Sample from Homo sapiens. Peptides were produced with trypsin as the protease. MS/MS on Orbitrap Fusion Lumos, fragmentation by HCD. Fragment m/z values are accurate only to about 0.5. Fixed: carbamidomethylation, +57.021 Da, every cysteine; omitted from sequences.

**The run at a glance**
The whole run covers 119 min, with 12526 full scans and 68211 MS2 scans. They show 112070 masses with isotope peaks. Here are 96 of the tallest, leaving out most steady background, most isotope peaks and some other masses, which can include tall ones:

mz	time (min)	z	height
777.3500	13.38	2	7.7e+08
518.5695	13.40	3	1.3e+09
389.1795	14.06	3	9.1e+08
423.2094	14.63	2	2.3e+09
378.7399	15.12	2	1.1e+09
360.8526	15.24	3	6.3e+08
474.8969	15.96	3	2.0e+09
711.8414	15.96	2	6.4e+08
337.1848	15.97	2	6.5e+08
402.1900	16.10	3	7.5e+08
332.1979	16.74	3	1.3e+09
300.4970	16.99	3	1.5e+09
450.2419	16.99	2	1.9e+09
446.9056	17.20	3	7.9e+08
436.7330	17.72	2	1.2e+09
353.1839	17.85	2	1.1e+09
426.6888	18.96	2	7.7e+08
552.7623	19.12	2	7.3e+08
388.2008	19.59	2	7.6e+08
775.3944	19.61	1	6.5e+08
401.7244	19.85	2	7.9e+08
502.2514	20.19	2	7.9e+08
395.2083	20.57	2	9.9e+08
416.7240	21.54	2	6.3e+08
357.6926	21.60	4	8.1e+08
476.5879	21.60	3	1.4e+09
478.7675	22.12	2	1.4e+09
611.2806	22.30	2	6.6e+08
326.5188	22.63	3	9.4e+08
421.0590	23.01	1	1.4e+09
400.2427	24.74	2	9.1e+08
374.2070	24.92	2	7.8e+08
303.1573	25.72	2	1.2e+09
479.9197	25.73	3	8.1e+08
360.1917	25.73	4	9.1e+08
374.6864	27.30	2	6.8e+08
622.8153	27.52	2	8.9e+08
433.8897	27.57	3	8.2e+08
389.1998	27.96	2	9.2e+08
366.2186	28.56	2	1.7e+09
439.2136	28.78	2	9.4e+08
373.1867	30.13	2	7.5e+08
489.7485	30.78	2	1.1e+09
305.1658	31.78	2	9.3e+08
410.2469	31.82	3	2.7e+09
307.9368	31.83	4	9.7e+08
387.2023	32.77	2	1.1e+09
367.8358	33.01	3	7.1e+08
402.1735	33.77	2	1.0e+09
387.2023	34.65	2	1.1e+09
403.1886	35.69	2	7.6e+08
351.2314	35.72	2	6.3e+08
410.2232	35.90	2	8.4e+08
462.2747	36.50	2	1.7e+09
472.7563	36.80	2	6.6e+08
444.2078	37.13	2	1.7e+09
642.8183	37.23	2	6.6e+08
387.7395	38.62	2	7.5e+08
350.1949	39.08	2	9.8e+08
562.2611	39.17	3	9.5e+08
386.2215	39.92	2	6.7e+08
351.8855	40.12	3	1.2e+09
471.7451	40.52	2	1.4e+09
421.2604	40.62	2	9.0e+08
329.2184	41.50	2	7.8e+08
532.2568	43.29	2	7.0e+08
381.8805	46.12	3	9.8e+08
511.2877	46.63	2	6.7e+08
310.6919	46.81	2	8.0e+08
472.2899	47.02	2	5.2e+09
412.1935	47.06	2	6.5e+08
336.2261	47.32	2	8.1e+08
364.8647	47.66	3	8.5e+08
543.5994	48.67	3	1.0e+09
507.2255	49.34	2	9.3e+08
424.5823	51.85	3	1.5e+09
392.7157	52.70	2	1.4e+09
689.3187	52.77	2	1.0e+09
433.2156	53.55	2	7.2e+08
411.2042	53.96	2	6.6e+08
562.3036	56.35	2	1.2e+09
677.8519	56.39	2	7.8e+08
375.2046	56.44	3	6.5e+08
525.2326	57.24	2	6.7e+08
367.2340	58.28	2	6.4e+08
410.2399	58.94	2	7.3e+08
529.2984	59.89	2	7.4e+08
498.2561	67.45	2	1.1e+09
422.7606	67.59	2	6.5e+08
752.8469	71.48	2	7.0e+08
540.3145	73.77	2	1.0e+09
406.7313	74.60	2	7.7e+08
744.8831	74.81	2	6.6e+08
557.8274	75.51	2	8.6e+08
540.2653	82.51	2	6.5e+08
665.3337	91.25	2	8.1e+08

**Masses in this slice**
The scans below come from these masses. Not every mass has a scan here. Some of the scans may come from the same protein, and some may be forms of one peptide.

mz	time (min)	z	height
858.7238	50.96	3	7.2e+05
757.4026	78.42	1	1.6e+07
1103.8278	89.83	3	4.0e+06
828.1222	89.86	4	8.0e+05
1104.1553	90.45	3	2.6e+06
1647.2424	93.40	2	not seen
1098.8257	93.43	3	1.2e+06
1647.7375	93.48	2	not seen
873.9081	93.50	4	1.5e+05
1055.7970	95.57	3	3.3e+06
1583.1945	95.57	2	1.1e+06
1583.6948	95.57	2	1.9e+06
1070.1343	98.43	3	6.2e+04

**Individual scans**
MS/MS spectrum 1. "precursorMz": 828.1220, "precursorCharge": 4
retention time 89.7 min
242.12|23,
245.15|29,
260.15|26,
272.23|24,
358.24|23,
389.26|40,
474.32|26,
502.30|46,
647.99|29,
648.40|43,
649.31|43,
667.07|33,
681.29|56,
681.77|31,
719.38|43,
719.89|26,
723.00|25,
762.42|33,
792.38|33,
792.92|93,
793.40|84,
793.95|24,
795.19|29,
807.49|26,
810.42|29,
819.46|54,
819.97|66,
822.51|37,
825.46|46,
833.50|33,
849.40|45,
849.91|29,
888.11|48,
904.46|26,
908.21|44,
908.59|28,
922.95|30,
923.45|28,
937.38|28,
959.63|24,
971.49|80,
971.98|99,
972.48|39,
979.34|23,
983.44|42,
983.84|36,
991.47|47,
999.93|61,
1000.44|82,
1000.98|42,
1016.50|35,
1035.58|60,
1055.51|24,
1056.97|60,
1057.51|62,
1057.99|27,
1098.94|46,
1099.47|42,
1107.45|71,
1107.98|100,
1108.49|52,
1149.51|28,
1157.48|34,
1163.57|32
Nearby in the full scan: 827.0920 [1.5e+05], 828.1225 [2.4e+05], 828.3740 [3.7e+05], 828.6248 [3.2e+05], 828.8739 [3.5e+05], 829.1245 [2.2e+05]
Call: GSDELFSTCVTNGPFIM[Oxidation]SSNSASAANGNDSKK, probability 99%
From: Polypyrimidine tract-binding protein 1 (PTBP1, P26599)
Assignments:
b3-18	242.12
b3	260.15
b4	389.26
a5	474.32
b5	502.30
y6	648.40
b6	649.31
y7	762.42
y16^2+	792.92
y8	833.50
y17^2+	849.40
y26^3+	888.11
y9	904.46
y18^2+	922.95
y19^2+ or b18-18^2+	971.49
b9-18	979.34
y10	991.47
y20^2+	1000.44
y21^2+	1056.97
y22^2+	1107.98
y12	1149.51
y23^2+	1157.48

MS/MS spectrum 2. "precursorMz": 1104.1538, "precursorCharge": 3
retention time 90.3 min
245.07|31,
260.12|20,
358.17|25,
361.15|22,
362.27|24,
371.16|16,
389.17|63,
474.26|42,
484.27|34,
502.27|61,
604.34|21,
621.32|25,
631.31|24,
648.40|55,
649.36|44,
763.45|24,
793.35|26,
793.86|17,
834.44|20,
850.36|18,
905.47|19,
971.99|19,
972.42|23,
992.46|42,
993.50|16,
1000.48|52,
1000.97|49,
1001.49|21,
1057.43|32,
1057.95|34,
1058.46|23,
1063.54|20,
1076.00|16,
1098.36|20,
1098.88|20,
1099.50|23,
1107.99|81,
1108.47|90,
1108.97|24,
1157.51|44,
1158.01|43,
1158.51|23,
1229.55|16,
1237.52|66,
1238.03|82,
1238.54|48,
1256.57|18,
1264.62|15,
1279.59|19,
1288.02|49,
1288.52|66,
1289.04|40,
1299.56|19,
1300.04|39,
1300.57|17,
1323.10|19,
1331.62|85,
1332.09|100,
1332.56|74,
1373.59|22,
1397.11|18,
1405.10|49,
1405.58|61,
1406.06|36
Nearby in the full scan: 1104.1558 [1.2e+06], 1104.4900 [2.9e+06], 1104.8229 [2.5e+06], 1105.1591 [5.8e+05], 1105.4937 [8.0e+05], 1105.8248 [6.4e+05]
Against scan 1, this peptide measures about 0.98 Da heavier. Shared peaks include scan 1's b3, b4, b5, y6, y16^2+, y20^2+, y22^2+ and y23^2+.
Call: GSDELFSTCVTNGPFIM[Oxidation]SSNSASAAN[Deamidated]GNDSKK, probability 95%
From: Polypyrimidine tract-binding protein 1 (PTBP1, P26599)
Assignments:
b3	260.12
a4	361.15
y3	362.27
b4-18	371.16
b4	389.17
b5-18	484.27
b5	502.27
a6	621.32
b6-18 or y6-17	631.31
y6	648.40
y7	763.45
y16^2+	793.35
y8	834.44
y17^2+	850.36
y9	905.47
y10	992.46
y10 isotope	993.50
y20^2+	1000.48
y21^2+	1057.95
y11	1063.54
p-18^3+	1098.36
y22^2+	1108.47
y23^2+	1157.51
y24^2+	1238.03
y13	1264.62
y25^2+	1288.52
y26^2+	1331.62
y27^2+	1405.58

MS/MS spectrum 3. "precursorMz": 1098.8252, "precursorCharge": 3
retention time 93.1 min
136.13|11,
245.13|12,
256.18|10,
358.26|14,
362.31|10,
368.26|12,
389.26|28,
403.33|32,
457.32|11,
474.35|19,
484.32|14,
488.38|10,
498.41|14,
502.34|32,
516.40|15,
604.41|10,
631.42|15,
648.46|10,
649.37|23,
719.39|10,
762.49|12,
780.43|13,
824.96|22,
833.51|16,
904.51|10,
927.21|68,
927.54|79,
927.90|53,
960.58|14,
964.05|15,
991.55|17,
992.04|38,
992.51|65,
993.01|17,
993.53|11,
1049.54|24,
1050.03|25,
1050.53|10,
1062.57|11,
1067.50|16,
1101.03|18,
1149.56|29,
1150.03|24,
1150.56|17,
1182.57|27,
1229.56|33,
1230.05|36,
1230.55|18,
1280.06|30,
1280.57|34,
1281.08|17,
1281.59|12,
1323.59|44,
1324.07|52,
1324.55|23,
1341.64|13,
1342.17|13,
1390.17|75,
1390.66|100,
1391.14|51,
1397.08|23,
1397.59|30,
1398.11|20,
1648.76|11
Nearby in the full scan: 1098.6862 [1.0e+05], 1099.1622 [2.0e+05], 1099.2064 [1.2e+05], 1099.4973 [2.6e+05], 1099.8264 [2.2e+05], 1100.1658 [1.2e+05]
Relative to scan 2, the neutral mass is about 15.99 Da lighter. Shared peaks include that scan's b4, b5, y3 and y6. Shifted by that mass, divided by the ion's charge: scan 2's y20^2+ to 992.04, y21^2+ to 1049.54, y24^2+ to 1230.05, y25^2+ to 1280.57, y26^2+ to 1323.59.
Call: GSDELFSTCVTN[Deamidated]GPFIMSSNSASAANGNDSKK, probability 60%; else GSDELFSTCVTNGPFIMSSN[Deamidated]SASAANGNDSKK, probability 25%
Too few site-determining ions to place the modification firmly.
From: Polypyrimidine tract-binding protein 1 (PTBP1, P26599)
Assignments, assuming the first:
y3	362.31
b4	389.26
a5	474.35
b5-18	484.32
b5	502.34
b6-18 or y6-17	631.42
y6	648.46
b6	649.37
y15^2+ or b7-17	719.39
y7	762.49
y8	833.51
y9	904.51
y10	991.55
y20^2+	992.04
y21^2+	1049.54
y11	1062.57
y23^2+	1150.03
y24^2+	1230.05
y25^2+	1280.57
y26^2+	1323.59
a13	1341.64
y27^2+	1397.59

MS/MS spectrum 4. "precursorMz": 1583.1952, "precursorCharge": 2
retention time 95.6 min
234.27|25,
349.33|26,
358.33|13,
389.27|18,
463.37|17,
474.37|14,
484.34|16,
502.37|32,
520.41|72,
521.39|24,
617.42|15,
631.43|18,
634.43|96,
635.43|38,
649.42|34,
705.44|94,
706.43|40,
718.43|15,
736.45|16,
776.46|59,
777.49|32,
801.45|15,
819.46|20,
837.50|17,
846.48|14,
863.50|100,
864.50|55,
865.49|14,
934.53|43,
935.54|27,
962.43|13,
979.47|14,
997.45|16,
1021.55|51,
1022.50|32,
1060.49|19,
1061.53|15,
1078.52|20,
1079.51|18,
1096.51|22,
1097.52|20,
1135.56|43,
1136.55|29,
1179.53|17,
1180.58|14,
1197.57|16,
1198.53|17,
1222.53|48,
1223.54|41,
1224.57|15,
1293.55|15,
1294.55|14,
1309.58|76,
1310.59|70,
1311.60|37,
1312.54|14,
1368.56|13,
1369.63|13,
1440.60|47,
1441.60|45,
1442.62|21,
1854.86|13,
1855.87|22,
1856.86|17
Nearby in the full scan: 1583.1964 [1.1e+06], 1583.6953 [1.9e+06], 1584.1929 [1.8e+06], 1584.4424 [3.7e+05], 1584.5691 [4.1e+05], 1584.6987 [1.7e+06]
Compared with scan 1, the neutral mass is about 144.08 Da lighter. Shared peaks include that scan's b4, b5 and b6.
Call: GSDELFSTCVTNGPFIMSSNSASAANGNDSK, probability 99%
From: Polypyrimidine tract-binding protein 1 (PTBP1, P26599)
Assignments:
y2	234.27
y3	349.33
b4	389.27
y4	463.37
a5	474.37
b5-18	484.34
b5	502.37
y5	520.41
y5 isotope	521.39
y6-17	617.42
b6-18	631.43
y6	634.43
y6 isotope	635.43
b6	649.42
y7	705.44
y7 isotope	706.43
b7-18	718.43
b7	736.45
y8	776.46
y8 isotope	777.49
b8-18	819.46
b8	837.50
y9-17	846.48
y9	863.50
y9 isotope	864.50
y10	934.53
y10 isotope	935.54
b9-18	979.47
b9	997.45
y11	1021.55
y11 isotope	1022.50
b10-18	1078.52
b10	1096.51
y12	1135.56
y12 isotope	1136.55
b11-18	1179.53
b11-18 isotope	1180.58
b11	1197.57
y13	1222.53
y13 isotope	1223.54
b12-18	1293.55
y14	1309.58
y14 isotope	1310.59
b13	1368.56
b13 isotope	1369.63
y15	1440.60
y15 isotope	1441.60
y19	1854.86

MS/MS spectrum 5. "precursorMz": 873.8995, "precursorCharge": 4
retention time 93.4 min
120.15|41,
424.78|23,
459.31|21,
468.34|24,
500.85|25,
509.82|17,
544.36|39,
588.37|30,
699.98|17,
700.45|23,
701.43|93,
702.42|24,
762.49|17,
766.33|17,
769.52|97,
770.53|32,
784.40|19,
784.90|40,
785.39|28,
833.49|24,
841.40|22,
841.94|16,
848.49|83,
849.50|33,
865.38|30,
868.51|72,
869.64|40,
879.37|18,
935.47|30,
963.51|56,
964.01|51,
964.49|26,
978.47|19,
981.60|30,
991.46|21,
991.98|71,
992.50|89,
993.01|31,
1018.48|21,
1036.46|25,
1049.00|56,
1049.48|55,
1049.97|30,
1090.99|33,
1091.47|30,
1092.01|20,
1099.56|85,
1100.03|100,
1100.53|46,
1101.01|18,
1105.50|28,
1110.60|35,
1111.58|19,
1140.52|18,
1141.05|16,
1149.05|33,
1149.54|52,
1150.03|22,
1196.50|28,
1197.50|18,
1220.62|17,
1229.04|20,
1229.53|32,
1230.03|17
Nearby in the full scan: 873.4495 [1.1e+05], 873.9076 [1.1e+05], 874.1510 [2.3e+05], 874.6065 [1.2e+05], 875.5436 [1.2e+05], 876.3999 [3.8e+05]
Relative to scan 1, this peptide measures about 183.11 Da heavier. Recurring here: that scan's y7, y8, y10 and y12.
Call: [Carbamyl]-RGSDELFSTCVTNGPFIMSSNSASAANGNDSKK, probability 50%
From: Polypyrimidine tract-binding protein 1 (PTBP1, P26599), if the peptide is right
Assignments:
imm F	120.15
b7^2+	424.78
b4	459.31
b8^2+	468.34
b5	588.37
y21^3+	699.98
b6	701.43
b6 isotope	702.42
y7	762.49
b14^2+	784.40
y16^2+	784.90
y8	833.49
y17^2+	841.40
b7	848.49
b7 isotope	849.50
b8	935.47
y10	991.46
y20^2+	991.98
b9-18	1018.48
b9	1036.46
y21^2+	1049.00
y22^2+	1099.56
y23^2+	1149.05
y12	1149.54
b10	1196.50
b10 isotope	1197.50
y24^2+	1229.53

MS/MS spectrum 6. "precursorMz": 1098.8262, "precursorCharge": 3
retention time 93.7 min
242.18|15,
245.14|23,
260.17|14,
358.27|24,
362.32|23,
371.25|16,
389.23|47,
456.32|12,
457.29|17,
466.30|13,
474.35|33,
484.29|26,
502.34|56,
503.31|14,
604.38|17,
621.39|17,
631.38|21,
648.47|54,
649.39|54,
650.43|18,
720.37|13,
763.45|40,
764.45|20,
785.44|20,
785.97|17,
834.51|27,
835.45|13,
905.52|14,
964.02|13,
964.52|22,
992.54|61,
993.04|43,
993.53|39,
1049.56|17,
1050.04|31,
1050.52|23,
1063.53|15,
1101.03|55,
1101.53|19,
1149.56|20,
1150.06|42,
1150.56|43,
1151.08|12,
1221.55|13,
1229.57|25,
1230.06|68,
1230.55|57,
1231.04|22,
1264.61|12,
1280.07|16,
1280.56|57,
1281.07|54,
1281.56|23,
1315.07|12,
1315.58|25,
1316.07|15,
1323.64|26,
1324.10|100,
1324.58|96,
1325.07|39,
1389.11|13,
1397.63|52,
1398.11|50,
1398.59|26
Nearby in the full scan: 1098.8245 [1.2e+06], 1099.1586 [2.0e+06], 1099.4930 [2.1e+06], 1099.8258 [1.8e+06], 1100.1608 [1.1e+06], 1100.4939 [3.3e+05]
Relative to scan 2, this peptide measures about 15.98 Da lighter. Recurring here: that scan's y3, y6, y7, y8, y9, y10, y11 and y13. Shifted by that mass, divided by the ion's charge: that scan's y16^2+ to 785.44, y21^2+ to 1049.56, y23^2+ to 1149.56, y24^2+ to 1229.57, y25^2+ to 1280.56.
Call: GSDELFSTCVTNGPFIMSSNSASAAN[Deamidated]GNDSKK, probability 95%
From: Polypyrimidine tract-binding protein 1 (PTBP1, P26599)
Assignments:
b3-18	242.18
b3	260.17
y3	362.32
b4-18	371.25
b4	389.23
a5	474.35
b5-18	484.29
b5	502.34
b5 isotope	503.31
a6	621.39
b6-18 or y6-17	631.38
y6	648.47
b6	649.39
b6 isotope	650.43
y7	763.45
y7 isotope	764.45
y16^2+	785.44
y8	834.51
y8 isotope	835.45
y9	905.52
y10	992.54
y21^2+	1049.56
y11	1063.53
y23^2+	1149.56
y12	1150.56
y24^2+	1229.57
y13	1264.61
y25^2+	1280.56
y26^2+	1323.64

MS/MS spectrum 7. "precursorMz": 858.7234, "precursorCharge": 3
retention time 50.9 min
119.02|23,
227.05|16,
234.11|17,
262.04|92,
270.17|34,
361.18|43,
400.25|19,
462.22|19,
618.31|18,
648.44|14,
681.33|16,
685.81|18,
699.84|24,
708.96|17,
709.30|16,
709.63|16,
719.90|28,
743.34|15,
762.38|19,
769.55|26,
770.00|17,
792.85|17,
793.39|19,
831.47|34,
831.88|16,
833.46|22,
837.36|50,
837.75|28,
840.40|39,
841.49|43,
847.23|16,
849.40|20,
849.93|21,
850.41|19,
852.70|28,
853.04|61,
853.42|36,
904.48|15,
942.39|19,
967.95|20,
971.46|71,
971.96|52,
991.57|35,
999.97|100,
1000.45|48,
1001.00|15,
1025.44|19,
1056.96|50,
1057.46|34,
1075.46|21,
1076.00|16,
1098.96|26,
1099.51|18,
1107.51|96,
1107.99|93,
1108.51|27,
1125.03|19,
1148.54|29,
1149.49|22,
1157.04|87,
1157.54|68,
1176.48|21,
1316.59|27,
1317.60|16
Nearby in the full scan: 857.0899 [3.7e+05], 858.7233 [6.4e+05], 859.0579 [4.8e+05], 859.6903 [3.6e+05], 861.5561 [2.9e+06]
Against scan 1, this peptide measures about 735.31 Da lighter. Recurring here: scan 1's y7, y8, y9, y10, y20^2+, y21^2+, y22^2+ and y23^2+.
Call: TCVTNGPFIM[Oxidation]SSNSASAANGNDSKK, probability 99%
From: Polypyrimidine tract-binding protein 1 (PTBP1, P26599)
Assignments:
a2	234.11
b2	262.04
b3	361.18
b4	462.22
y6	648.44
y7	762.38
y8	833.46
y17^2+ or a8	849.40
p-18^3+	853.04
y9	904.48
y19^2+	971.46
y10	991.57
y20^2+	999.97
y21^2+	1056.96
y22^2+	1107.99
y23^2+	1157.04

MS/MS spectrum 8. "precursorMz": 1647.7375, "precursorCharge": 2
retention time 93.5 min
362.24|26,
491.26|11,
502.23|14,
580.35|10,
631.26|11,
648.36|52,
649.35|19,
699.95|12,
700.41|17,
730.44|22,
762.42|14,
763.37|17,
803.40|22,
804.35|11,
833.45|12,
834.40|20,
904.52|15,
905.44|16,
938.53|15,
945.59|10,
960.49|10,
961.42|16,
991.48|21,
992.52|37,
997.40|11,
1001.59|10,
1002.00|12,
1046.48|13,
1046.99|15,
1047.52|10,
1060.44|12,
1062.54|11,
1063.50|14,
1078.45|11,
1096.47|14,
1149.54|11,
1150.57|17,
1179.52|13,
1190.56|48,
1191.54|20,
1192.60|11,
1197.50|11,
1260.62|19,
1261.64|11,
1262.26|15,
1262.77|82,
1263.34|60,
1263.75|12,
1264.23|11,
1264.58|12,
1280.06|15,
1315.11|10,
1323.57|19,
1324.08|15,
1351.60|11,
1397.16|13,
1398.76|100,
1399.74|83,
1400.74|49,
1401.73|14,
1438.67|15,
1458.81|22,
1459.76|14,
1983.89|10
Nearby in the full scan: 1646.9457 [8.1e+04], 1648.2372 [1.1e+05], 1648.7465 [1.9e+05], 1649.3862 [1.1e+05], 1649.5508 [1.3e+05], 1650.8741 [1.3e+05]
Same neutral mass as scan 6, at another charge and at about the same time. The peaks in common include scan 6's y9, y10, y11, y12, y13, y23^2+, y25^2+ and y26^2+.
Call: GSDELFSTCVTNGPFIMSSNSASAAN[Deamidated]GNDSKK, probability 95%
From: Polypyrimidine tract-binding protein 1 (PTBP1, P26599)
Assignments:
y3	362.24
b5	502.23
b6-18	631.26
y6	648.36
y7	763.37
y8	834.40
y9	905.44
y10	992.52
b9	997.40
y11-17	1046.48
y11	1063.50
b10-18	1078.45
b10	1096.47
y23^2+	1149.54
y12	1150.57
b11-18	1179.52
b11	1197.50
y13	1264.58
y25^2+	1280.06
y26^2+	1323.57
y14 or b13-17	1351.60
y27^2+	1397.16
y15	1438.67
y20	1983.89

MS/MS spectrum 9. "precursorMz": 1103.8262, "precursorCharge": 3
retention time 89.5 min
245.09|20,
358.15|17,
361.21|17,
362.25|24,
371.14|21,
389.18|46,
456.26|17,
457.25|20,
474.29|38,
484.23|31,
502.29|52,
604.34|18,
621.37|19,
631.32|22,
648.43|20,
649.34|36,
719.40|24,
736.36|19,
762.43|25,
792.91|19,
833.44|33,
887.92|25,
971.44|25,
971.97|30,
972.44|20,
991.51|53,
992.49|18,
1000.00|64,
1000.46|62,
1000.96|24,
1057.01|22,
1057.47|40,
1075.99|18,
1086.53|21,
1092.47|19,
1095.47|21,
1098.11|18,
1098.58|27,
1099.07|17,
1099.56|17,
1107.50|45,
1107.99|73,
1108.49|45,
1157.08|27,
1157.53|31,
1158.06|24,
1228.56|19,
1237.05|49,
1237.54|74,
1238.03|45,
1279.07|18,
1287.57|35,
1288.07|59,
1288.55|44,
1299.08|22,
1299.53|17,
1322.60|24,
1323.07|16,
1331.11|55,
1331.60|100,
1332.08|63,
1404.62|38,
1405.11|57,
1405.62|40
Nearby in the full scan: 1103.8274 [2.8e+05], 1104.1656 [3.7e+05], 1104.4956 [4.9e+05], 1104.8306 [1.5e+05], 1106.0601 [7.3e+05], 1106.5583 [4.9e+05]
Same neutral mass as scan 1, in a different charge state and at about the same time. The peaks in common include that scan's y8, y10, y16^2+, y20^2+, y21^2+, y22^2+, y23^2+ and y26^3+.
Call: GSDELFSTCVTNGPFIM[Oxidation]SSNSASAANGNDSKK, probability 99%
From: Polypyrimidine tract-binding protein 1 (PTBP1, P26599)
Assignments:
a4	361.21
y3	362.25
b4-18	371.14
b4	389.18
b5-18	484.23
b5	502.29
a6	621.37
b6-18 or y6-17	631.32
y6	648.43
b6	649.34
y15^2+	719.40
b7	736.36
y7	762.43
y16^2+	792.91
y8	833.44
y26^3+	887.92
y19^2+ or b18-18^2+	971.44
y10	991.51
y10 isotope	992.49
y20^2+	1000.00
y21^2+	1057.47
p-18^3+	1098.11
y22^2+	1107.99
y23^2+	1157.53
y24^2+	1237.54
y25^2+	1288.07
y26^2+	1331.11
y27^2+	1405.11

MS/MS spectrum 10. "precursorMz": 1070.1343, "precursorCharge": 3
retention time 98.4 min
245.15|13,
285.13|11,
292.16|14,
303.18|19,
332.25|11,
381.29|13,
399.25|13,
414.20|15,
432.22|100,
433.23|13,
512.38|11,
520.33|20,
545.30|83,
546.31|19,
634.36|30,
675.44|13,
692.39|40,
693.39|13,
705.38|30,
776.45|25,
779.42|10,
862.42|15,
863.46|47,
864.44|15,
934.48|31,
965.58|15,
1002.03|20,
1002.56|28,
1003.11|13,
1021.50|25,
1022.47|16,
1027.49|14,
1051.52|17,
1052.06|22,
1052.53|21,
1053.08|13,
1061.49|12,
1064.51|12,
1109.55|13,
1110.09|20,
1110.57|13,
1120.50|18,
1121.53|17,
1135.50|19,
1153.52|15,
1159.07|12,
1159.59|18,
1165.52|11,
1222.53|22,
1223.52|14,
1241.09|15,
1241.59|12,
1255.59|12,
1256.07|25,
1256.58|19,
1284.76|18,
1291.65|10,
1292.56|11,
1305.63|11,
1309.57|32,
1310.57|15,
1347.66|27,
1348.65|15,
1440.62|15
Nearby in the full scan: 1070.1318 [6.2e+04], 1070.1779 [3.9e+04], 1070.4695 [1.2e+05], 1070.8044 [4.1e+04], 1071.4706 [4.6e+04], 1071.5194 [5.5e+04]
Against scan 4, the neutral mass is about 43.01 Da heavier. Recurring here: that scan's y7, y8, y9, y10, y11, y12, y14 and y15. Shifted by that mass: that scan's b4 to 432.22, b5 to 545.30, b6 to 692.39, b7 to 779.42.
Call: [Carbamyl]-GSDELFSTCVTNGPFIMSSNSASAANGNDSK, probability 90%
From: Polypyrimidine tract-binding protein 1 (PTBP1, P26599)
Assignments:
b3-18	285.13
b3	303.18
y3-17	332.25
b4-18	414.20
b4	432.22
b4 isotope	433.23
y5	520.33
b5	545.30
b5 isotope	546.31
y6	634.36
b6	692.39
b6 isotope	693.39
y7	705.38
y8	776.45
b7	779.42
b8-18	862.42
y9	863.46
y9 isotope	864.44
y10	934.48
y11	1021.50
p-18^3+	1064.51
y12	1135.50
y13 or b11-18	1222.53
y14-18	1291.65
y14-17	1292.56
y14	1309.57
y14 isotope	1310.57
y15	1440.62

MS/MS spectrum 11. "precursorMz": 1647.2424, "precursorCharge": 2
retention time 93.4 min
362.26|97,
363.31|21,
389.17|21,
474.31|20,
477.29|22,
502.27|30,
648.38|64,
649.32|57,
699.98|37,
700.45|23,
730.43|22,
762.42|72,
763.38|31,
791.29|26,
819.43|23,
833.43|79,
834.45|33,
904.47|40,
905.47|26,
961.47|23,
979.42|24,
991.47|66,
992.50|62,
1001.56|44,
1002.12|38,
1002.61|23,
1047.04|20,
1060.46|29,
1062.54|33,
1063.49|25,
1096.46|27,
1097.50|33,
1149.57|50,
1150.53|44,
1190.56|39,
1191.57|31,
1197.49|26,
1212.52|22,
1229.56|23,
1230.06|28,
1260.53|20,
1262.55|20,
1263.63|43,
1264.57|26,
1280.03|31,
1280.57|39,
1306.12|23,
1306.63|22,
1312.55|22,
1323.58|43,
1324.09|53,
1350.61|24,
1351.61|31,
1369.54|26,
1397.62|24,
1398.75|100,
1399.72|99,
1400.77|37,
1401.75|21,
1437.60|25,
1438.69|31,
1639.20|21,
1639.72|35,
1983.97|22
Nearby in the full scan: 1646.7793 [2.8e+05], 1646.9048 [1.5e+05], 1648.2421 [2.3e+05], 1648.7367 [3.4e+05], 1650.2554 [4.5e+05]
Compared with scan 6, the neutral mass is about 0.99 Da lighter. Shared peaks include scan 6's b4, b5, y3, y6 and y26^2+.
Call: GSDELFSTCVTNGPFIMSSNSASAANGNDSKK, probability 99%
From: Polypyrimidine tract-binding protein 1 (PTBP1, P26599)
Assignments:
y3	362.26
y3 isotope	363.31
b4	389.17
a5	474.31
y4	477.29
b5	502.27
y6	648.38
y7	762.42
y7 isotope	763.38
b8-18	819.43
y8	833.43
y8 isotope	834.45
y9	904.47
y9 isotope	905.47
b9-18	979.42
y10	991.47
y11	1062.54
y11 isotope	1063.49
b10	1096.46
y12	1149.57
y12 isotope	1150.53
b11	1197.49
y13	1263.63
y13 isotope	1264.57
y25^2+	1280.03
y26^2+	1323.58
y14 or b13-18	1350.61
b13-17	1351.61
y15	1437.60
p-17^2+	1639.20

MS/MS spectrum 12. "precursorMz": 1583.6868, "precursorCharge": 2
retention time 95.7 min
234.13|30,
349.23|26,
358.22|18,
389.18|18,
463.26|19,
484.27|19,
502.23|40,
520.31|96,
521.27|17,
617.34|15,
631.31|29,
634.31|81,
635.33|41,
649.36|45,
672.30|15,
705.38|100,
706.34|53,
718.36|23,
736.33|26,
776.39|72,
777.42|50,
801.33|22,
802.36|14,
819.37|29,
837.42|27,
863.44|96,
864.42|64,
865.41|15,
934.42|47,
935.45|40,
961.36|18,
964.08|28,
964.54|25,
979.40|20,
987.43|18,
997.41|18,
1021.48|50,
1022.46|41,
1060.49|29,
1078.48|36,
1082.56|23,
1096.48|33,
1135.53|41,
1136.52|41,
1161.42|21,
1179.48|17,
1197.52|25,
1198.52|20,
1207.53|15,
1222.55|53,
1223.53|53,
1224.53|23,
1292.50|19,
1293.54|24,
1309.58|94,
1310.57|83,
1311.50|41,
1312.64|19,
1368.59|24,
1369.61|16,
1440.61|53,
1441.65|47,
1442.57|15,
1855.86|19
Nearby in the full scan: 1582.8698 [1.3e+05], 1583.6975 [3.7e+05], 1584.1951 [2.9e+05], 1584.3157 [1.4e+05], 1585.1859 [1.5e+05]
Relative to scan 4, the neutral mass is about 0.98 Da heavier. The peaks in common include scan 4's b9, b10, b11, b13, y2, y3, y4 and y5.
Call: GSDELFSTCVTNGPFIMSSNSASAAN[Deamidated]GNDSK, probability 70%; else GSDELFSTCVTNGPFIMSSN[Deamidated]SASAANGNDSK, probability 15%; else GSDELFSTCVTN[Deamidated]GPFIMSSNSASAANGNDSK, probability 5%
Too few site-determining ions to place the modification firmly.
From: Polypyrimidine tract-binding protein 1 (PTBP1, P26599)
Assignments, assuming the first:
y2	234.13
y3	349.23
b4	389.18
y4	463.26
b5-18	484.27
b5	502.23
y5	520.31
y5 isotope	521.27
y6-18	617.34
b6-18	631.31
y6	635.33
b6	649.36
b7-18	718.36
b7	736.33
y8	777.42
b8-18	819.37
b8	837.42
y9	864.42
y9 isotope	865.41
y10	935.45
b9-18	979.40
b9	997.41
b10-18	1078.48
b10	1096.48
y12	1136.52
b11-18	1179.48
b11	1197.52
b11 isotope	1198.52
y13	1223.53
y13 isotope	1224.53
y14-18	1292.50
b12-18 or y14-17	1293.54
b13	1368.59
b13 isotope	1369.61
y15	1441.65
y15 isotope	1442.57
y19	1855.86

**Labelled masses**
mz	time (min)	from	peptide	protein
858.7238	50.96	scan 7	TCVTNGPFIM[Oxidation]SSNSASAANGNDSKK	PTBP1
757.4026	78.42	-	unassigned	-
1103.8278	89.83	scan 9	GSDELFSTCVTNGPFIM[Oxidation]SSNSASAANGNDSKK	PTBP1
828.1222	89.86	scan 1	GSDELFSTCVTNGPFIM[Oxidation]SSNSASAANGNDSKK	PTBP1
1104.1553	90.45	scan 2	GSDELFSTCVTNGPFIM[Oxidation]SSNSASAAN[Deamidated]GNDSKK	PTBP1
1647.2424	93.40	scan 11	GSDELFSTCVTNGPFIMSSNSASAANGNDSKK	PTBP1
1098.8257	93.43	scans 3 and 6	GSDELFSTCVTNGPFIMSSNSASAAN[Deamidated]GNDSKK	PTBP1
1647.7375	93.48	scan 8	GSDELFSTCVTNGPFIMSSNSASAAN[Deamidated]GNDSKK	PTBP1
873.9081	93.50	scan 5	[Carbamyl]-RGSDELFSTCVTNGPFIMSSNSASAANGNDSKK (uncertain)	PTBP1, if the peptide is right
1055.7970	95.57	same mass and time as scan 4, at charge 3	GSDELFSTCVTNGPFIMSSNSASAANGNDSK	PTBP1
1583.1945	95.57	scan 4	GSDELFSTCVTNGPFIMSSNSASAANGNDSK	PTBP1
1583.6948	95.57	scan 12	GSDELFSTCVTNGPFIMSSNSASAAN[Deamidated]GNDSK (site uncertain)	PTBP1
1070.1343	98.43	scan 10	[Carbamyl]-GSDELFSTCVTNGPFIMSSNSASAANGNDSK	PTBP1

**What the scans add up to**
- Scans 1, 2, 3, 4, 6, 7, 8, 9, 10, 11 and 12: 3 peptides of Polypyrimidine tract-binding protein 1 (PTBP1, P26599). These scans cover residues 15-46 of its 557 residues. Scan 5 may belong here too.